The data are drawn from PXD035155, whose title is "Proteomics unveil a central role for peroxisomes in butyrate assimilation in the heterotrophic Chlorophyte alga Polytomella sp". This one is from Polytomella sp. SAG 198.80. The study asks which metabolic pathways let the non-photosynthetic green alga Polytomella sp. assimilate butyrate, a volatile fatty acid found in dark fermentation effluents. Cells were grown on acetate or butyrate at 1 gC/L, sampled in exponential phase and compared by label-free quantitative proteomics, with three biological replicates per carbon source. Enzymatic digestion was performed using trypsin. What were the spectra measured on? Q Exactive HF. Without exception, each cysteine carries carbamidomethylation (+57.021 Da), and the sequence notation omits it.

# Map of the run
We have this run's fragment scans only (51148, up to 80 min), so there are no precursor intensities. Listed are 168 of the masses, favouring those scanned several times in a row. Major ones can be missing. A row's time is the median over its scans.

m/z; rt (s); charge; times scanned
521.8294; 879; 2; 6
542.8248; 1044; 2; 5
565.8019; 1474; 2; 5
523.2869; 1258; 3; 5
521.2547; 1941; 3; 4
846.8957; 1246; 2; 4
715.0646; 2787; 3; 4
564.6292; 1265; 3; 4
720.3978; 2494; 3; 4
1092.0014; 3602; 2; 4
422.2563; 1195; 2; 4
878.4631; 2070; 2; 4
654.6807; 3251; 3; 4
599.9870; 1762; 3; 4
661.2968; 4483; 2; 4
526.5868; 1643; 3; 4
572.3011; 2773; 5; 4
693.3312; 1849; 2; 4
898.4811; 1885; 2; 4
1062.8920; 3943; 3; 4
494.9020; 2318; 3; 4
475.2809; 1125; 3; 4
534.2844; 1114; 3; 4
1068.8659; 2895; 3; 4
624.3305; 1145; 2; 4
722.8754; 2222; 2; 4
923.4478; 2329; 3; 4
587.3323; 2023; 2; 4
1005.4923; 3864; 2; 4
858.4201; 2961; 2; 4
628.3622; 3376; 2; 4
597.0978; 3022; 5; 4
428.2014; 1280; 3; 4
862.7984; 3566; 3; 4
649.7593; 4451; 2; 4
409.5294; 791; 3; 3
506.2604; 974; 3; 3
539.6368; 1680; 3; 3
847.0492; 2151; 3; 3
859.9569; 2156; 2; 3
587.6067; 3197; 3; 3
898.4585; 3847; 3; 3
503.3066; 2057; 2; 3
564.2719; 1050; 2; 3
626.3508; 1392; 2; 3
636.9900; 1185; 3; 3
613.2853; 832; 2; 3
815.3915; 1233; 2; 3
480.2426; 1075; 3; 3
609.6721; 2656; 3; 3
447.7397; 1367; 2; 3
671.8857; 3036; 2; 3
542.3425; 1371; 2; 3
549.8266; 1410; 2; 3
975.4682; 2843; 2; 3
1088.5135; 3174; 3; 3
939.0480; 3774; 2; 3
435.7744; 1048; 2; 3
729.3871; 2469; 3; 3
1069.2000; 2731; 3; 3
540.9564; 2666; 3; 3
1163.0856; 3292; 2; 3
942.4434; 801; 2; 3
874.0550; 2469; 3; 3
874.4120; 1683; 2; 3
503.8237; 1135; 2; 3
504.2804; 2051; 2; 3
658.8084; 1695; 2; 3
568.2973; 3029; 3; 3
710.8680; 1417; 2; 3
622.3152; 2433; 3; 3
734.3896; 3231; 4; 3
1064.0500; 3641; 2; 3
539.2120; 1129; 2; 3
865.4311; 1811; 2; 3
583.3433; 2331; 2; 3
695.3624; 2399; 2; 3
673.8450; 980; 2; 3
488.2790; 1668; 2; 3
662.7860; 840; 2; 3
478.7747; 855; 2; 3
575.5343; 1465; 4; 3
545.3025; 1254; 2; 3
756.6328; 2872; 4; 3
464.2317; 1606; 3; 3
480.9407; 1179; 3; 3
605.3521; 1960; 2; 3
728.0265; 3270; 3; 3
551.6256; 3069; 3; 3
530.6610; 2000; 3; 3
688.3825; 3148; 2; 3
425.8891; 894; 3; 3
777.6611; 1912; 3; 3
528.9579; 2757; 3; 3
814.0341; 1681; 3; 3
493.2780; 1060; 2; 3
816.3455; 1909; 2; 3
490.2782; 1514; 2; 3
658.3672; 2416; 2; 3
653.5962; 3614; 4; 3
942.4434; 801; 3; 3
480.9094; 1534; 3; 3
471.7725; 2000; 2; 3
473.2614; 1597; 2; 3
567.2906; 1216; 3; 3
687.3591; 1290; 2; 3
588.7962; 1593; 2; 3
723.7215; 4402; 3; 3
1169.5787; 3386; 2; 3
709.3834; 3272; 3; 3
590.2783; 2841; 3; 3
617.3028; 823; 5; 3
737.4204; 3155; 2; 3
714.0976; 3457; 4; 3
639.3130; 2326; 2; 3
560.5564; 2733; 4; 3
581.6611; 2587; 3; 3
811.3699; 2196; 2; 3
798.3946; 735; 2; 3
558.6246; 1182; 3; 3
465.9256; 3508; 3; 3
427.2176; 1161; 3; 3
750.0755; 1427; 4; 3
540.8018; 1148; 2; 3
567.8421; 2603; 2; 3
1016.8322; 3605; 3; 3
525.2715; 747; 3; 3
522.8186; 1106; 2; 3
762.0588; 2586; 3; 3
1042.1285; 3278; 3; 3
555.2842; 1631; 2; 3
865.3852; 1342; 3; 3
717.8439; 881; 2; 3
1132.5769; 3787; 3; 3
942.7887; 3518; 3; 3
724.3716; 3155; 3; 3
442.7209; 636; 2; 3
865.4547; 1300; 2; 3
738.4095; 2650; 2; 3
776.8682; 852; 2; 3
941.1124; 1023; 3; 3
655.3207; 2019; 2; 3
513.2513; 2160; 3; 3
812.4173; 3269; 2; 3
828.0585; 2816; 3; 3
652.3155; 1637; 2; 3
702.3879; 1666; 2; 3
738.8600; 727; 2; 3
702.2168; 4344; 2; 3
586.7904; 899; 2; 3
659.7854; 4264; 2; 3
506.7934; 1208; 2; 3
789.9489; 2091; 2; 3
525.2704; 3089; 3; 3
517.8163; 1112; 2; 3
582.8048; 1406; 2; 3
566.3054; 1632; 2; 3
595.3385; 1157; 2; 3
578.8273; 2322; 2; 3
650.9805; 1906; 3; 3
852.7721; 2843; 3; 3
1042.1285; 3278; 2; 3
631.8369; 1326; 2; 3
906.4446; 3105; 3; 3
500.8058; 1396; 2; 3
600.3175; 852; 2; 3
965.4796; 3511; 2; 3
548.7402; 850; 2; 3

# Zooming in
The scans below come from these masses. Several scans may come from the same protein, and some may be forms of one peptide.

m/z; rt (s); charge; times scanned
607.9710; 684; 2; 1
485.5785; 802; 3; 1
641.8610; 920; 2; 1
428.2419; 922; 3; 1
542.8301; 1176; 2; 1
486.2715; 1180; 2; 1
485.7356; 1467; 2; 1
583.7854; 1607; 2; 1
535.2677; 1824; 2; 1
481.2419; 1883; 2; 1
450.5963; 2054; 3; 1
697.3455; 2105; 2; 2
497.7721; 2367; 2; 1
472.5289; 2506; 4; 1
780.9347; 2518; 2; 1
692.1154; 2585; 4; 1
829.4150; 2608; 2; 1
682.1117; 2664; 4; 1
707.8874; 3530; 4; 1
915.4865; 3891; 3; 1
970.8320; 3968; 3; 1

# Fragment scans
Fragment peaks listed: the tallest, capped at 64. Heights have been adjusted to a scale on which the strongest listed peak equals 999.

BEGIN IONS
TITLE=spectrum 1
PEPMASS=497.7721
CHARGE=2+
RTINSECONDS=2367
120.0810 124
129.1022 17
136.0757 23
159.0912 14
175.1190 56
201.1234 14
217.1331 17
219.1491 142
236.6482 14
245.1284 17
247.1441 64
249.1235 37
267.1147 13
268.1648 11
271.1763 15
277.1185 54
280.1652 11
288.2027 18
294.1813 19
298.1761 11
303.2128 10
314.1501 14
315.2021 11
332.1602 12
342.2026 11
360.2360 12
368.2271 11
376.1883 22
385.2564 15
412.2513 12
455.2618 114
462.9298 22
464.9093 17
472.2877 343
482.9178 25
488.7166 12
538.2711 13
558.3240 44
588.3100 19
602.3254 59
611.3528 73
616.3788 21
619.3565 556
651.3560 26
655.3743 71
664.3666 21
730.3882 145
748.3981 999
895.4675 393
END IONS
Annotated peaks: y1 +R 175.1190, y2 +L 288.2027, y4 +PS 472.2877, y4++ 236.6482, y5 +F 619.3565, y6 +E 748.3981, y7 +F 895.4675, b2 +VF 247.1441, b3 +E 376.1883, y2-NH3 271.1763, y4-NH3 455.2618, y5-NH3 602.3254, y6-H2O 730.3882, a2 219.1491, SL internal 201.1234, FP-CO internal 217.1331, FP internal 245.1284, FE-CO internal 249.1235, FE internal 277.1185, PSL-H2O internal 280.1652, PSL internal 298.1761, FPS-H2O internal 314.1501, FPS internal 332.1602, F immonium 120.0810
Best match: VFEFPSLR (prob. 99%)
Source protein: Uncharacterized protein (PPAR00522_LOCUS6499, A0A7S0URW2, Polytomella parva)

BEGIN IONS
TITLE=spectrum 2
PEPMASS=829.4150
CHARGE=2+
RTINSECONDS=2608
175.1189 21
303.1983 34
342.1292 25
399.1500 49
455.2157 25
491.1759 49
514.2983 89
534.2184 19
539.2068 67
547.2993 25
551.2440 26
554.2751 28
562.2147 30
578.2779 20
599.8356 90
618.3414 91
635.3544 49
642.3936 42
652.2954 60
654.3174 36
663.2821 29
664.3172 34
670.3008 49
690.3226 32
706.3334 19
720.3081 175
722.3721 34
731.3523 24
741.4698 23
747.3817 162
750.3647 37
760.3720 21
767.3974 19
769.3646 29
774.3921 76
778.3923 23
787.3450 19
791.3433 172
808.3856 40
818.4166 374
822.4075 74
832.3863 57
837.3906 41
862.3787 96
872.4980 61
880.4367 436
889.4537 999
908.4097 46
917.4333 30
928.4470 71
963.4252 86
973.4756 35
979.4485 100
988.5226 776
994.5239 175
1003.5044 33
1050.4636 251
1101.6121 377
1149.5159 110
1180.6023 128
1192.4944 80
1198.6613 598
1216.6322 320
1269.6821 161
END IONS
Annotated peaks: y1 +R 175.1189, y4 +MLQ 547.2993, y5 +A 618.3414, y6 +E 747.3817, y7 +A 818.4166, y8 +A 889.4537, y9 +V 988.5226, y10 +L 1101.6121, y11 +D 1216.6322, b7 670.3008, b8 +V 769.3646, b6-H2O 539.2068, b7-H2O 652.2954, b9-H2O 822.4075, PED internal 342.1292, GPED internal 399.1500, PEDL internal 455.2157
Best match: SAGPEDLVAAEAMLQR (prob. 99%)
Source protein: Uncharacterized protein (PPAR00522_LOCUS15296, A0A7S0V633, Polytomella parva)
Probably co-isolated: AM[Oxidation]GGATDVIECAFVSTAAGCAEGAR (3+), giving y6 663.2821, y7 720.3081, y8 791.3433, b9 832.3863, y9 862.3787, y10 963.4252, y11 1050.4636, b12 1192.4944

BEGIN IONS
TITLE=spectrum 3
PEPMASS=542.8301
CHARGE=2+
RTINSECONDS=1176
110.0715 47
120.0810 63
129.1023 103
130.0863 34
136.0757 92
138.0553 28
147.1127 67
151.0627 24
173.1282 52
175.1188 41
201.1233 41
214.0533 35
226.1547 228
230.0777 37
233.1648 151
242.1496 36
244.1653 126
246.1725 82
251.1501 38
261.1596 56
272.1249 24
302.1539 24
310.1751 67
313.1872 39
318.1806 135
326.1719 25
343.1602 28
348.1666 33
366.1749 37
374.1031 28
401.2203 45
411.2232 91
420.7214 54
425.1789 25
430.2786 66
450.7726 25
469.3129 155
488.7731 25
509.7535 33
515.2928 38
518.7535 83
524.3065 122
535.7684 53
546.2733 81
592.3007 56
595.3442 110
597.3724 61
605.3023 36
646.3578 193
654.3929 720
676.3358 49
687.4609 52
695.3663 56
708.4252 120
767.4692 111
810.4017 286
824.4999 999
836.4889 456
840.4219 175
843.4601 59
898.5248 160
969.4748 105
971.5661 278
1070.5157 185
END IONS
Annotated peaks: none made
Best match: none found

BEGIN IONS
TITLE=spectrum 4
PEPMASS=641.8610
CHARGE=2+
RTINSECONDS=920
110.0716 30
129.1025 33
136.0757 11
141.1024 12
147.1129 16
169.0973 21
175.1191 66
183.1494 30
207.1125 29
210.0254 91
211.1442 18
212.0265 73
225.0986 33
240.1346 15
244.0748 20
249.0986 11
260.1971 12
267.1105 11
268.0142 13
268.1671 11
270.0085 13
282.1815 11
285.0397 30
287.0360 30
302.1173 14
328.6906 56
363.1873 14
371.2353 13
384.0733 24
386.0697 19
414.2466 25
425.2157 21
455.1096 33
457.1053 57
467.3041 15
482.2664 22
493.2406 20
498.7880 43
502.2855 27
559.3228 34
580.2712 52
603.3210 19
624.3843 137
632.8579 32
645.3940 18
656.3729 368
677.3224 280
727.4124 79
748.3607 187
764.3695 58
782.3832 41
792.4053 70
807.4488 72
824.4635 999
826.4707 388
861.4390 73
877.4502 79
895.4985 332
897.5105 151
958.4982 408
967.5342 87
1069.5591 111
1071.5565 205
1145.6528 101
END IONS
Annotated peaks: y1 +K 147.1129, y2 +L 260.1971, y6 645.3940, y12 1145.6528, b2 +HS 225.0986, b4 +VT 425.2157, b9 782.3832, y1-H2O 129.1025, b9-H2O 764.3695, b10-H2O 877.4502, prec-H2O++ 632.8579, H immonium 110.0716
Best match: HSVTGGVGSIQLK (prob. 90%)
Source protein: Uncharacterized protein (PPAR00522_LOCUS6499, A0A7S0URW2, Polytomella parva)

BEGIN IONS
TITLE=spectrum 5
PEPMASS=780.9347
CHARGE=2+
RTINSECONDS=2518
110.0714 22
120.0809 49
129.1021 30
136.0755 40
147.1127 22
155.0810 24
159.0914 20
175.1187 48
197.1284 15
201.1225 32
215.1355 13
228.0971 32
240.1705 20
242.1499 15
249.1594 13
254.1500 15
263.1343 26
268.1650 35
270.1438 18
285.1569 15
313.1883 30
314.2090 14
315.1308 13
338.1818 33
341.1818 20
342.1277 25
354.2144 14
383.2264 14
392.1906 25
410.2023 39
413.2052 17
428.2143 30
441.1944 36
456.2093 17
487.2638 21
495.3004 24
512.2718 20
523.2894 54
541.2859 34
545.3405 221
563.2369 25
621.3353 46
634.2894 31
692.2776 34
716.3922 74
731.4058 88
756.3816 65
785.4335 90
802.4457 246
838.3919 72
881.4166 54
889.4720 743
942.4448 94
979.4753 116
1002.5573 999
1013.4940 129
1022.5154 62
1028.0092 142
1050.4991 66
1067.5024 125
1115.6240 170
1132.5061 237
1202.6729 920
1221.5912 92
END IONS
Annotated peaks: y1 +R 175.1187, y5 545.3405, y7 +AD 731.4058, y8 +A 802.4457, y9 +S 889.4720, y10 +I 1002.5573, y12 +SI 1202.6729, b3-H2O 228.0971, b4-H2O 341.1818, b5-H2O 428.2143, SI internal 201.1225, ISI internal 314.2090, AADG internal 315.1308
Best match: ASSISIISAADGSLIR (prob. 99%)
Source protein: Anaphase-promoting complex subunit 4 WD40 domain-containing protein (PPAR00522_LOCUS9821, A0A7S0YD14, Polytomella parva)

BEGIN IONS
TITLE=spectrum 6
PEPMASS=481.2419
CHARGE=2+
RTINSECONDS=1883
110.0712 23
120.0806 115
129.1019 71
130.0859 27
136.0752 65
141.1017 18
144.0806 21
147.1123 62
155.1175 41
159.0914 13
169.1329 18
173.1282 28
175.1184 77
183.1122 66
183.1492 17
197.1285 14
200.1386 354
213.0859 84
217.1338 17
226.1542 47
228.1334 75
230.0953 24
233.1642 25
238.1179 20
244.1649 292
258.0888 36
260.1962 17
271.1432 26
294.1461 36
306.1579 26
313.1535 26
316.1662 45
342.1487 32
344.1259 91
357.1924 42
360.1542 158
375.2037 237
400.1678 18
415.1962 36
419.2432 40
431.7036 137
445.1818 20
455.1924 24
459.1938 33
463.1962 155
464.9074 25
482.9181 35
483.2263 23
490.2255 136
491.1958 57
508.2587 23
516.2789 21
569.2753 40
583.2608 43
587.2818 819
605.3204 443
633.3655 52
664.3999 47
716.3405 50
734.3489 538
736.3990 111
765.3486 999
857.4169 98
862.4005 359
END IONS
Annotated peaks: y1 +R 175.1184, y2 +M 306.1579, y3 +L 419.2432, y4 +W 605.3204, y5 +C 765.3486, y6 +P 862.4005, y6++ 431.7036, b2 +VP 197.1285, a2 169.1329, W immonium 159.0914
Best match: VPCWLMR (prob. 99%)
Source protein: Uroporphyrinogen decarboxylase (PPAR00522_LOCUS22717, A0A7S0VNL8, Polytomella parva)

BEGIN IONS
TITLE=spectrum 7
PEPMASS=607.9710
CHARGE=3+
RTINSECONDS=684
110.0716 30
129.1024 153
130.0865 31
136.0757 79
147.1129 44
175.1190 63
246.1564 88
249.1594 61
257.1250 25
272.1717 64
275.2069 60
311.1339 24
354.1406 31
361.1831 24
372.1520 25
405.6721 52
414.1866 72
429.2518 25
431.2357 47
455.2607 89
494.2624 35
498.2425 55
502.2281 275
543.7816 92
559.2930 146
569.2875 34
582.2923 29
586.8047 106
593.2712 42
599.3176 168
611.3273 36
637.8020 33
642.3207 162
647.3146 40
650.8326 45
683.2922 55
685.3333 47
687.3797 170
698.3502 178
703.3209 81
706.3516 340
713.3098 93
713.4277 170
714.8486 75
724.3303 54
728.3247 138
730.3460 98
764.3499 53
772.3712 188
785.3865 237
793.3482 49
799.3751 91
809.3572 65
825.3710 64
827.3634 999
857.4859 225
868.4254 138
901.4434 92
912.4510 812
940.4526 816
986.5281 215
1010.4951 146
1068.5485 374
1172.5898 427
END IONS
Annotated peaks: y1 +R 175.1190, y2 +A 246.1564, y4 +AN 431.2357, y5 +Q 559.2930, y6 +K 687.3797, y8 +GL 857.4859, y8++ 429.2518, y9 +E 986.5281, y11 +GE 1172.5898, y11++ 586.8047, y12++ +Q 650.8326, y14++ +DQ 772.3712, y12-NH3++ 642.3207, y13-NH3++ 706.3516, b4-H2O 502.2281, a2 249.1594, ANA internal 257.1250, DQQ internal 372.1520, Y immonium 136.0757
Best match: IYDQQGEEGLKQANAR as its M+2 isotope (prob. 99%)
Source protein: J domain-containing protein (PPAR00522_LOCUS6852, A0A7S0US37, Polytomella parva)

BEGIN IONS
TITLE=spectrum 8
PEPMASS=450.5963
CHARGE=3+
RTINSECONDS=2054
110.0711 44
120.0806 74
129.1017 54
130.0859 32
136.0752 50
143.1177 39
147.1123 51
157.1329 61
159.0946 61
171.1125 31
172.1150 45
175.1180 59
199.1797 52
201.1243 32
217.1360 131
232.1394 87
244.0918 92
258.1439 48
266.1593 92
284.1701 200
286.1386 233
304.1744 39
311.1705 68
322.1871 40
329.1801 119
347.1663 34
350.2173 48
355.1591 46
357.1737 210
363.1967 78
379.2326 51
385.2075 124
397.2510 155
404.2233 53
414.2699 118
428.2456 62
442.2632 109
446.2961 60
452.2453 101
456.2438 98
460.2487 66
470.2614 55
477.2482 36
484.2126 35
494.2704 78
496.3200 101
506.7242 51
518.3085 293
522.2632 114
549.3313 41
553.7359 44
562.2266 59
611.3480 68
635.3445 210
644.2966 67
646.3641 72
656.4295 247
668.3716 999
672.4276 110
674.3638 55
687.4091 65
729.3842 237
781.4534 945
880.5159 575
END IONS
Annotated peaks: y1 +K 147.1123, y2 +H 284.1701, y3 +L 397.2510, y4 +V 496.3200, y5 +D 611.3480, y6 +G 668.3716, y7 +I 781.4534, y8 +V 880.5159, b4 357.1737, b5 +L 470.2614, y1-H2O 129.1017, y1-NH3 130.0859, y2-H2O 266.1593, b5-H2O 452.2453, a2 157.1329, a4 329.1801, a5 442.2632, GL-CO internal 143.1177, GL internal 171.1125, ADG internal 244.0918, DGL internal 286.1386, VLH internal 350.2173, DGLV internal 385.2075, H immonium 110.0711
Best match: IADGLVIGDVLHK (prob. 99%)
Source protein: Serpin domain-containing protein (PPAR00522_LOCUS13461, A0A7S0V250, Polytomella parva)

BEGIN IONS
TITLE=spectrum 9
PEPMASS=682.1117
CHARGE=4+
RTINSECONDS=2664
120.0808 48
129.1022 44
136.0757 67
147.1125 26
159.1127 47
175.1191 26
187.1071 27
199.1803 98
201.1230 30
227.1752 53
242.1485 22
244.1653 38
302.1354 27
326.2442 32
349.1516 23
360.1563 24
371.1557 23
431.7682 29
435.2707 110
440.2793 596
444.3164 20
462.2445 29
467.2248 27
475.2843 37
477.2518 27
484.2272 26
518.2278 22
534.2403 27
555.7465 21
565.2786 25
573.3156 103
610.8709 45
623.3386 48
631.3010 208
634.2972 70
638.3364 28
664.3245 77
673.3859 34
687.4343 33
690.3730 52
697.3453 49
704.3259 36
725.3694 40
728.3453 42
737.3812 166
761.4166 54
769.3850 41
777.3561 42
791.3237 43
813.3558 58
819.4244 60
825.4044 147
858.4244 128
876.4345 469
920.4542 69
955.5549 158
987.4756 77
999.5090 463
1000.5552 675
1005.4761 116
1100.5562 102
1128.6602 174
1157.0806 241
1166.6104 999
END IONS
Annotated peaks: y1 +K 147.1125, y4 +SQL 475.2843, y6 +VL 687.4343, y9 +PTD 1000.5552, y10 +K 1128.6602, y17++ 999.5090, y20++ +DSL 1157.0806, b2 +II 227.1752, y1-H2O 129.1022, a2 199.1803, SVD internal 302.1354, SFN internal 349.1516, F immonium 120.0808, Y immonium 136.0757
Best match: IISVDSLSFNYDDKKPTDVLSQLK (prob. 90%)
Source protein: Uncharacterized protein (PPAR00522_LOCUS6499, A0A7S0URW2, Polytomella parva)

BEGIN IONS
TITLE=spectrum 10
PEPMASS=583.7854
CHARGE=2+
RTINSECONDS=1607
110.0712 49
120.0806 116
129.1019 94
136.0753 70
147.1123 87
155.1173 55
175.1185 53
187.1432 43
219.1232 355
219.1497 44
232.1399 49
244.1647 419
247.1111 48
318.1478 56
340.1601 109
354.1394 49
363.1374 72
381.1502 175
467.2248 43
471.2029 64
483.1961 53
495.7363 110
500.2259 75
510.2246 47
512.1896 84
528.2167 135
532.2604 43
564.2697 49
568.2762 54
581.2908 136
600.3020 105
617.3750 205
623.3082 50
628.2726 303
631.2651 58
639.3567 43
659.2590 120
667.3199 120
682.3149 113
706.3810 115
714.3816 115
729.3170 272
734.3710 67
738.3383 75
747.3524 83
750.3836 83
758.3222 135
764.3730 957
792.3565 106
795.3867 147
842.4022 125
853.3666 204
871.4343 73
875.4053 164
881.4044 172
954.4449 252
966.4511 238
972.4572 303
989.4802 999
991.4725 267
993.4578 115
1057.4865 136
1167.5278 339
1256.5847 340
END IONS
Annotated peaks: y1 +R 175.1185, y2 +G 232.1399, y4 +YN[Deamidated] 510.2246, y5 +L 623.3082, y6 +D 738.3383, y7 +D 853.3666, y8 +L 966.4511, Y immonium 136.0753
Best match: VTLDDLYN[Deamidated]GR (prob. 85%)
Source protein: J domain-containing protein (PPAR00522_LOCUS6852, A0A7S0US37, Polytomella parva)

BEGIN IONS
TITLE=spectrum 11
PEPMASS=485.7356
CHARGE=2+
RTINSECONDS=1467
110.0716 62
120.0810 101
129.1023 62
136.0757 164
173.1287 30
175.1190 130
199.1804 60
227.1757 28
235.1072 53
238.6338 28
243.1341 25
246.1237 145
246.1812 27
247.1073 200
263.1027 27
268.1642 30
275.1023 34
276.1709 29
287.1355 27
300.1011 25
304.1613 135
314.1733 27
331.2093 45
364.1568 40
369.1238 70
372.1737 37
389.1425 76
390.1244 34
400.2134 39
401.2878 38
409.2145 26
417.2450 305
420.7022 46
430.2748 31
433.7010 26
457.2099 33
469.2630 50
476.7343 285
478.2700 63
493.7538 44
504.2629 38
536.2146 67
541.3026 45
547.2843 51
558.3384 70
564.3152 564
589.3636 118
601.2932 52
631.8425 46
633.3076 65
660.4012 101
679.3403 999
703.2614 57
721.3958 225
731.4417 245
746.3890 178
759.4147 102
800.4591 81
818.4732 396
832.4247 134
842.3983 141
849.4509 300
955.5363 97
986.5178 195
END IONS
Annotated peaks: y1 +R 175.1190, y2 +E 304.1613, y3 +L 417.2450, y4 +F 564.3152, y5 +D 679.3403, y6 +Y 842.3983, y2-NH3 287.1355, y4-NH3 547.2843, b2-NH3 275.1023, b3-H2O 389.1425, b4-H2O 536.2146, prec-H2O++ 476.7343, DF-CO internal 235.1072, LE internal 243.1341, DF internal 263.1027, F immonium 120.0810, Y immonium 136.0757
Best match: QYDFLER (prob. 99%)
Source protein: Uncharacterized protein (PPAR00522_LOCUS6499, A0A7S0URW2, Polytomella parva)

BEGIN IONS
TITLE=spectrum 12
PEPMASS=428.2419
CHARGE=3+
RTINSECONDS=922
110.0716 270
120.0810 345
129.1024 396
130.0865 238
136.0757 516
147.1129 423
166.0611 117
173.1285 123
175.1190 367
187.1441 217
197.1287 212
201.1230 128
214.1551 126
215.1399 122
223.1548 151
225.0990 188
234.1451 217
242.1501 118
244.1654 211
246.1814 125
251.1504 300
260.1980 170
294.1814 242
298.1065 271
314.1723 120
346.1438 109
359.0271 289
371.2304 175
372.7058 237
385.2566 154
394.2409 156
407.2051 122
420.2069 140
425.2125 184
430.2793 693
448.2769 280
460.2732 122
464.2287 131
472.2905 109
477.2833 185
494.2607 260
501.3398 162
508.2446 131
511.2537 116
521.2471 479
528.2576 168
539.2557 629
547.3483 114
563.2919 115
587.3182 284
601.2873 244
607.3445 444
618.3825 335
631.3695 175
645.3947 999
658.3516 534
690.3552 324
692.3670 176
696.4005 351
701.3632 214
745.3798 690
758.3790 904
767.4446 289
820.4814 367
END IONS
Same neutral mass as scan 4, in a different charge state and at about the same time. Recurring here: scan 4's b2, b4, y1, y2 and y6.
Annotated peaks: y1 +K 147.1129, y2 +L 260.1980, y4 +IQ 501.3398, y6 +GS 645.3947, b2 +HS 225.0990, b4 +VT 425.2125, b6 +GG 539.2557, y1-H2O 129.1024, y1-NH3 130.0865, y3-NH3 371.2304, b4-H2O 407.2051, b5-H2O 464.2287, b6-H2O 521.2471, H immonium 110.0716
Best match: HSVTGGVGSIQLK (prob. 99%)
Source protein: Uncharacterized protein (PPAR00522_LOCUS6499, A0A7S0URW2, Polytomella parva)

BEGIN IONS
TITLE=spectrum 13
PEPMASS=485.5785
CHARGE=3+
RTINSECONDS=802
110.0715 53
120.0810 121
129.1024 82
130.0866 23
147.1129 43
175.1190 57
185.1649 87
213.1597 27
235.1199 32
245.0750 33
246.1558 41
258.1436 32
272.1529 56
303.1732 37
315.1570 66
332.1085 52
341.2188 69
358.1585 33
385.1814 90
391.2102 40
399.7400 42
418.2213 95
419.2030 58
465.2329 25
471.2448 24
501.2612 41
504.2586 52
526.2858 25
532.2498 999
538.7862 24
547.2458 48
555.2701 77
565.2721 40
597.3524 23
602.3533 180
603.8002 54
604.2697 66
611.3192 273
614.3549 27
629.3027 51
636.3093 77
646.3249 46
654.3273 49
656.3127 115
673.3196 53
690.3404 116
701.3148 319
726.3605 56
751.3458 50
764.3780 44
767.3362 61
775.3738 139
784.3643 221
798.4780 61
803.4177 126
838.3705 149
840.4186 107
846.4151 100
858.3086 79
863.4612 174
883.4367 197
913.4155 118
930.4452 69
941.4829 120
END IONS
Annotated peaks: y1 +R 175.1190, y5 555.2701, y6 +T 656.3127, y7 +Q 784.3643, y8 +V 883.4367, y7-NH3 767.3362, H immonium 110.0715
Best match: LTDELVQTAHGDR (prob. 90%)
Source protein: Cilia- and flagella-associated protein 52 (PPAR00522_LOCUS21087, A0A7S0VJE7, Polytomella parva)

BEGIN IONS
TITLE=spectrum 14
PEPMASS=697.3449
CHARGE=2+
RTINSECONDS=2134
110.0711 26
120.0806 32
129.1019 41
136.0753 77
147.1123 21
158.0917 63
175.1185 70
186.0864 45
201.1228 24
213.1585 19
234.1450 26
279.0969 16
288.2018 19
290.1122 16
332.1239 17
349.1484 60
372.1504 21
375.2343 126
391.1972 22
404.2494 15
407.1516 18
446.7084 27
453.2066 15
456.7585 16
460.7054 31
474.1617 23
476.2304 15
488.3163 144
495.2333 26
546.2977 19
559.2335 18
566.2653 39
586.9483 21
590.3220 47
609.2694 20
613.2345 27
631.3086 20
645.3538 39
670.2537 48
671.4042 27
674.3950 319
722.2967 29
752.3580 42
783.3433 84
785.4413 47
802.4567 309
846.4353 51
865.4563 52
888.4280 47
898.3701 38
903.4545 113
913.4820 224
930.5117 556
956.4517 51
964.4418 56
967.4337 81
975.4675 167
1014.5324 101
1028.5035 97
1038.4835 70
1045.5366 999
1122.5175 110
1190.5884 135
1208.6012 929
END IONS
Annotated peaks: y1 +R 175.1185, y2 +L 288.2018, y3 +S 375.2343, y4 +L 488.3163, y5 +W 674.3950, y6 +Q 802.4567, y7 +Q 930.5117, y8 +D 1045.5366, y9 +Y 1208.6012, b2 +NA 186.0864, b3 +Y 349.1484, y7-NH3 913.4820, y7-H2O++ 456.7585, y8-NH3 1028.5035, y9-H2O 1190.5884, b3-NH3 332.1239, a2 158.0917, LS internal 201.1228, YD internal 279.0969, DQQ internal 372.1504, YDQ internal 407.1516, Y immonium 136.0753
Best match: NAYDQQWLSLR (prob. 99%)
Source protein: Glutathione synthase substrate-binding domain-containing protein (PPAR00522_LOCUS1200, A0A7S0UPY6, Polytomella parva)

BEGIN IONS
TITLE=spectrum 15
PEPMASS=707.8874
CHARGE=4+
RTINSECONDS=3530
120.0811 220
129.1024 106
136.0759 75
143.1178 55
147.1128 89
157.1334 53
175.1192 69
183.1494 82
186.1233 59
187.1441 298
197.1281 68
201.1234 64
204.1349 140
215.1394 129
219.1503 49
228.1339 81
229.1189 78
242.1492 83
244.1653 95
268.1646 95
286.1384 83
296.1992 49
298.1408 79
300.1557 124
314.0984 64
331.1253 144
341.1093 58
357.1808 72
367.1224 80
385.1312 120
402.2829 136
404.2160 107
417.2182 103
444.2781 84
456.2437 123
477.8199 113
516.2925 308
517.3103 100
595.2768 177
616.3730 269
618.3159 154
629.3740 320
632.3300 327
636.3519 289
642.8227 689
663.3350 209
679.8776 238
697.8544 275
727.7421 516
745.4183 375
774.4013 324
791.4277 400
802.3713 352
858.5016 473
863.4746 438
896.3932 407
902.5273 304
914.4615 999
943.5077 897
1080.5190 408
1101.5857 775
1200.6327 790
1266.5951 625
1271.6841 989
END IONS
Annotated peaks: y1 +K 147.1128, y3 +VR 402.2829, y4 +D 517.3103, y5 +D 632.3300, y6 +L 745.4183, y7 +L 858.5016, y9 +QD 1101.5857, y11 +AV 1271.6841, y11++ 636.3519, b2 +TI 215.1394, b8 902.5273, b9++ +E 516.2925, y1-H2O 129.1024, b2-H2O 197.1281, a2 187.1441, prec+++ 943.5077, AVA internal 242.1492, DAV internal 286.1384, IDA internal 300.1557, VQDL internal 456.2437, F immonium 120.0811
Best match: TIMKPIFAEQIDAVAVQDLLDDVRK (prob. 90%)
Source protein: Uncharacterized protein (PPAR00522_LOCUS19196, A0A7S0VES5, Polytomella parva)

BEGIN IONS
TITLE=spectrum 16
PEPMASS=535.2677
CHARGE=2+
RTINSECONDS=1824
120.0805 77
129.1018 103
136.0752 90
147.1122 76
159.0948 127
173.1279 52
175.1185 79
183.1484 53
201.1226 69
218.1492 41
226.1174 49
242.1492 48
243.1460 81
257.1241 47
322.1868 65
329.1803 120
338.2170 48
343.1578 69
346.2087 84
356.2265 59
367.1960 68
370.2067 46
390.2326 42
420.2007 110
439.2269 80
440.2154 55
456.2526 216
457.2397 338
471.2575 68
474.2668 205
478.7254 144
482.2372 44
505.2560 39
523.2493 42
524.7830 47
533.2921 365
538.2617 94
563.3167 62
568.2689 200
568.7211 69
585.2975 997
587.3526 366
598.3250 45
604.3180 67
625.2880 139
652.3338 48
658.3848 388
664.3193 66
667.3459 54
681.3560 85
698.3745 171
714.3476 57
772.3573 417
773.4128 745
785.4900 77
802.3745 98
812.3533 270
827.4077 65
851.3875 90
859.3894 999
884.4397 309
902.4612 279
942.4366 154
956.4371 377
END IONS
Annotated peaks: y1 +R 175.1185, y2 +F 322.1868, y4 +SE 538.2617, y5 +S 625.2880, y6 +F 772.3573, y7 +S 859.3894, y8 +P 956.4371, y8++ 478.7254, a2 183.1484, F immonium 120.0805
Best match: LPSFSSEFR (prob. 99%)
Source protein: Uncharacterized protein (PPAR00522_LOCUS15296, A0A7S0V633, Polytomella parva)

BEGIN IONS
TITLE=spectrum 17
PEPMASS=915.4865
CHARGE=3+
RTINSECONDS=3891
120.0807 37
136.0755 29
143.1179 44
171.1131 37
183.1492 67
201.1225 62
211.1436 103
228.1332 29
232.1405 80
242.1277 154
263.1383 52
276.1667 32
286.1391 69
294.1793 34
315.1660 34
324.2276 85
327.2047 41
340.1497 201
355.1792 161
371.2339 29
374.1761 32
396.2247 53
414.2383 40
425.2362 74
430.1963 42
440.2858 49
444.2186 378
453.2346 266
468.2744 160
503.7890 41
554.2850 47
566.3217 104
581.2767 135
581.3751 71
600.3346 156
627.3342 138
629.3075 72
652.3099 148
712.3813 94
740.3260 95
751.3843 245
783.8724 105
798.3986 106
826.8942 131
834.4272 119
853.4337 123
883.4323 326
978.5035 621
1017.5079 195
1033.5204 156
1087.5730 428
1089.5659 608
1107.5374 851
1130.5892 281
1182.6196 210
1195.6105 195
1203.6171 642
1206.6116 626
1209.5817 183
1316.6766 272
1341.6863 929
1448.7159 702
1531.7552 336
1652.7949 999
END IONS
Annotated peaks: y2 +GR 232.1405, y4 +PD 444.2186, y5 +H 581.2767, y6 +A 652.3099, y7 +V 751.3843, y10 +GGL 978.5035, y11 +E 1107.5374, y11++ 554.2850, y12 +V 1206.6116, y15 +GGQ 1448.7159, y16++ +F 798.3986, y17 +G 1652.7949, y17++ 826.8942, y21++ 1033.5204, b3 +[Acetyl]-AEP 340.1497, b4 +L 453.2346, b5 +I 566.3217, y13-H2O 1316.6766, a4 425.2362, IG-CO internal 143.1179, IG internal 171.1131, PL-CO internal 183.1492, PL internal 211.1436, LN internal 228.1332, VEG internal 286.1391, LNS internal 315.1660, PLI internal 324.2276, F immonium 120.0807
Best match: [Acetyl]-AEPLILNSVIGFGGQVEGGLVAHPDGR (prob. 99%)
Source protein: Cilia- and flagella-associated protein 52 (PPAR00522_LOCUS21087, A0A7S0VJE7, Polytomella parva)

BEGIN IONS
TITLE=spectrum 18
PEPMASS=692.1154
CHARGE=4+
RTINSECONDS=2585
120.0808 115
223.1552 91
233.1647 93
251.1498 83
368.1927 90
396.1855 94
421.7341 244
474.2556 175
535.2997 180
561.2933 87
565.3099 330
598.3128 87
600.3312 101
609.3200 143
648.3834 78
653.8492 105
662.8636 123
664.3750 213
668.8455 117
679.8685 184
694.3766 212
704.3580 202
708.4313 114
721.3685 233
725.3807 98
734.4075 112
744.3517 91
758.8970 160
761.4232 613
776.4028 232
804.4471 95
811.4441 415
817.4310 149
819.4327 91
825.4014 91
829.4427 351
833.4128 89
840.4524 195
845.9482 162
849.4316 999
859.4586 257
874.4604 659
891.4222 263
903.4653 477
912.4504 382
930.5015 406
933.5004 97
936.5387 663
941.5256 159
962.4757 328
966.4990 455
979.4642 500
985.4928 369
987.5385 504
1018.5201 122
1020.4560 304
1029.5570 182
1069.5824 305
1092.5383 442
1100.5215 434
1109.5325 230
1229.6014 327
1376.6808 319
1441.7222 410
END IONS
Annotated peaks: y5 609.3200, y7 +HL 859.4586, y8 +A 930.5015, y9 +V 1029.5570, y13 1441.7222, y13++ 721.3685, y18++ 962.4757, b2 +HI 251.1498, b6 648.3834, b8++ +HG 421.7341, b9 +V 941.5256, b10 +Q 1069.5824, b10++ 535.2997, b13++ +PGT 662.8636, b16++ +PED 833.4128, b13-H2O++ 653.8492, a2 223.1552, F immonium 120.0808
Best match: HILNLGHGVQPGTPEDAVAHLFEVSK (prob. 90%)
Source protein: Uroporphyrinogen decarboxylase (PPAR00522_LOCUS22717, A0A7S0VNL8, Polytomella parva)

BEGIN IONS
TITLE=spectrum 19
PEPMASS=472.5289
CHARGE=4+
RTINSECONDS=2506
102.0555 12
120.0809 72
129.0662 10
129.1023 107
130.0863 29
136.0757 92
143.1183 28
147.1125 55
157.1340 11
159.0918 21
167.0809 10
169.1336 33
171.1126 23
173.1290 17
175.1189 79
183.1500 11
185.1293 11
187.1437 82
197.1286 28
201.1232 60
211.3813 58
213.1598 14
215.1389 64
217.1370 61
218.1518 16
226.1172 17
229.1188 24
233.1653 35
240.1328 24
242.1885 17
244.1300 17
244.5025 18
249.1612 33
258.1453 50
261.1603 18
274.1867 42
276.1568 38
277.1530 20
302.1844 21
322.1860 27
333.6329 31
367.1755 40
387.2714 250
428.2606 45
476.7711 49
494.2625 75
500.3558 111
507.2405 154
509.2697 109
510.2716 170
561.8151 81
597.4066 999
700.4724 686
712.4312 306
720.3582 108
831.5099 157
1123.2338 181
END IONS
Annotated peaks: y1 +R 175.1189, y2 +V 274.1867, y3 +L 387.2714, y4 +L 500.3558, y5 +P 597.4066, y6 +D 712.4312, b2 +LT 215.1389, b2-H2O 197.1286, a2 187.1437, DL-CO internal 201.1232, LV internal 213.1598, DL internal 229.1188, LK internal 242.1885, KD internal 244.1300, E immonium 102.0555, Y immonium 136.0757
Best match: LTLKDLEAYKDPLLVR (prob. 90%)
Source protein: Uroporphyrinogen decarboxylase (PPAR00522_LOCUS22717, A0A7S0VNL8, Polytomella parva)

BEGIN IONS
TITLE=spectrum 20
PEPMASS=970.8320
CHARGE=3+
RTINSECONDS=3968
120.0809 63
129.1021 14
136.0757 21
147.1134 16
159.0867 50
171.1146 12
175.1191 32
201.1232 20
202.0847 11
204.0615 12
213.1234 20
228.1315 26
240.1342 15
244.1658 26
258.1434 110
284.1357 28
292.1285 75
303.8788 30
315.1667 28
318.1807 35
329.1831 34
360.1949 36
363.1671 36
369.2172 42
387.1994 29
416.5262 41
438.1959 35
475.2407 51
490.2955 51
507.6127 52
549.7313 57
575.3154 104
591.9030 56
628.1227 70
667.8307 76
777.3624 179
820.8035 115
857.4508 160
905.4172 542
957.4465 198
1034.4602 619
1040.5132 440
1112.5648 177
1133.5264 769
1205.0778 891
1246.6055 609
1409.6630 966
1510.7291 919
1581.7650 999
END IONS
Annotated peaks: y1 +R 175.1191, y3 +HY 475.2407, y6 +SSQ 777.3624, y8 +GA 905.4172, y9 +E 1034.4602, y10 +V 1133.5264, y11 +I 1246.6055, y12 +Y 1409.6630, y13 +T 1510.7291, y14 +A 1581.7650, b3 +SAV 258.1434, b6 +LGF 575.3154, b3-H2O 240.1342, PW internal 284.1357, LGF internal 318.1807, F immonium 120.0809, Y immonium 136.0757
Best match: SAVLGFIGSPWTLATYIVEGASSQHYR (prob. 90%)
Source protein: Uroporphyrinogen decarboxylase (PPAR00522_LOCUS22717, A0A7S0VNL8, Polytomella parva)

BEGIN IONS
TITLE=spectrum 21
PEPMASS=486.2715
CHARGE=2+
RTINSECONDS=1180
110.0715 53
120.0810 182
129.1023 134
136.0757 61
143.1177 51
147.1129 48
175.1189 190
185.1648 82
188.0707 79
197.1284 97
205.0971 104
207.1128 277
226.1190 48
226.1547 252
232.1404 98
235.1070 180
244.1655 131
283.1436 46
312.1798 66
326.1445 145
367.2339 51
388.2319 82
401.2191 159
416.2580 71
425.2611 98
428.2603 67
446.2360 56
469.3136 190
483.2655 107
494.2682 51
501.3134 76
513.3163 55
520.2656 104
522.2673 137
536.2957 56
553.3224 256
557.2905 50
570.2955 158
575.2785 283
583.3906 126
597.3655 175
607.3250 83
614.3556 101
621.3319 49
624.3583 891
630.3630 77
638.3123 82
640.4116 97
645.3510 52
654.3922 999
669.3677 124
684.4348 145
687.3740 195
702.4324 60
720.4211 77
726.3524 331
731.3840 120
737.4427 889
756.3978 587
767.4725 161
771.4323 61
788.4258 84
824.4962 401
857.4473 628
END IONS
Annotated peaks: y1 +R 175.1189, y2 +H 312.1798, y3 +L 425.2611, y4 +Q 553.3224, y5 +A 624.3583, y6 +L 737.4427, b2 +SF 235.1070, y4-NH3 536.2957, y5-NH3 607.3250, y6-NH3 720.4211, b4-H2O 401.2191, a2 207.1128, H immonium 110.0715, F immonium 120.0810
Best match: SFLAQLHR (prob. 90%)
Source protein: Uncharacterized protein (PPAR00522_LOCUS15296, A0A7S0V633, Polytomella parva)

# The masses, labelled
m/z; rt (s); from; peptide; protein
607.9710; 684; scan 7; IYDQQGEEGLKQANAR as its M+2 isotope; J domain-containing protein (A0A7S0US37)
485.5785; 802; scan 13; LTDELVQTAHGDR; Cilia- and flagella-associated protein 52 (A0A7S0VJE7)
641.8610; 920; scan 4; HSVTGGVGSIQLK; Uncharacterized protein (A0A7S0URW2)
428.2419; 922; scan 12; HSVTGGVGSIQLK; Uncharacterized protein (A0A7S0URW2)
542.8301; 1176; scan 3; not assigned; -
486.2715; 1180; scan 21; SFLAQLHR; Uncharacterized protein (A0A7S0V633)
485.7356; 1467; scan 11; QYDFLER; Uncharacterized protein (A0A7S0URW2)
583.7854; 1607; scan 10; VTLDDLYN[Deamidated]GR; J domain-containing protein (A0A7S0US37)
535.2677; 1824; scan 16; LPSFSSEFR; Uncharacterized protein (A0A7S0V633)
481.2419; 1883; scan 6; VPCWLMR; Uroporphyrinogen decarboxylase (A0A7S0VNL8)
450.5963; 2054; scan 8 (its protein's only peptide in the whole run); IADGLVIGDVLHK; Serpin domain-containing protein (A0A7S0V250) (rests on one peptide)
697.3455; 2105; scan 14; NAYDQQWLSLR; Glutathione synthase substrate-binding domain-containing protein (A0A7S0UPY6)
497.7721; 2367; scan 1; VFEFPSLR; Uncharacterized protein (A0A7S0URW2)
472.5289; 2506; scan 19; LTLKDLEAYKDPLLVR; Uroporphyrinogen decarboxylase (A0A7S0VNL8)
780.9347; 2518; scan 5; ASSISIISAADGSLIR; Anaphase-promoting complex subunit 4 WD40 domain-containing protein (A0A7S0YD14)
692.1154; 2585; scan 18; HILNLGHGVQPGTPEDAVAHLFEVSK; Uroporphyrinogen decarboxylase (A0A7S0VNL8)
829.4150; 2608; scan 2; SAGPEDLVAAEAMLQR; Uncharacterized protein (A0A7S0V633)
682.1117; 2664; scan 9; IISVDSLSFNYDDKKPTDVLSQLK; Uncharacterized protein (A0A7S0URW2)
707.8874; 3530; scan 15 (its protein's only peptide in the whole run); TIMKPIFAEQIDAVAVQDLLDDVRK; Uncharacterized protein (A0A7S0VES5) (rests on one peptide)
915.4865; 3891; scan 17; [Acetyl]-AEPLILNSVIGFGGQVEGGLVAHPDGR; Cilia- and flagella-associated protein 52 (A0A7S0VJE7)
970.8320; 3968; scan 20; SAVLGFIGSPWTLATYIVEGASSQHYR; Uroporphyrinogen decarboxylase (A0A7S0VNL8)

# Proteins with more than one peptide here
- Scans 1, 4, 9, 11 and 12: 4 peptides of Uncharacterized protein (PPAR00522_LOCUS6499, A0A7S0URW2, Polytomella parva). These scans cover residues 3-26, 39-51, 71-78 and 119-125 of its 276 residues.
- Scans 2, 16 and 21: 3 peptides of Uncharacterized protein (PPAR00522_LOCUS15296, A0A7S0V633, Polytomella parva). These scans cover residues 35-43, 79-94 and 146-153 of its 164 residues.
- Scans 6, 18, 19 and 20: 4 peptides of Uroporphyrinogen decarboxylase (PPAR00522_LOCUS22717, A0A7S0VNL8, Polytomella parva). These scans cover residues 47-62, 72-78, 189-215 and 376-401 of its 409 residues.
- Scans 7 and 10: 2 peptides of J domain-containing protein (PPAR00522_LOCUS6852, A0A7S0US37, Polytomella parva). These scans cover residues 86-101 and 149-158 of its 372 residues.
- Scans 13 and 17: 2 peptides of Cilia- and flagella-associated protein 52 (PPAR00522_LOCUS21087, A0A7S0VJE7, Polytomella parva). These scans cover residues 2-28 and 330-342 of its 633 residues.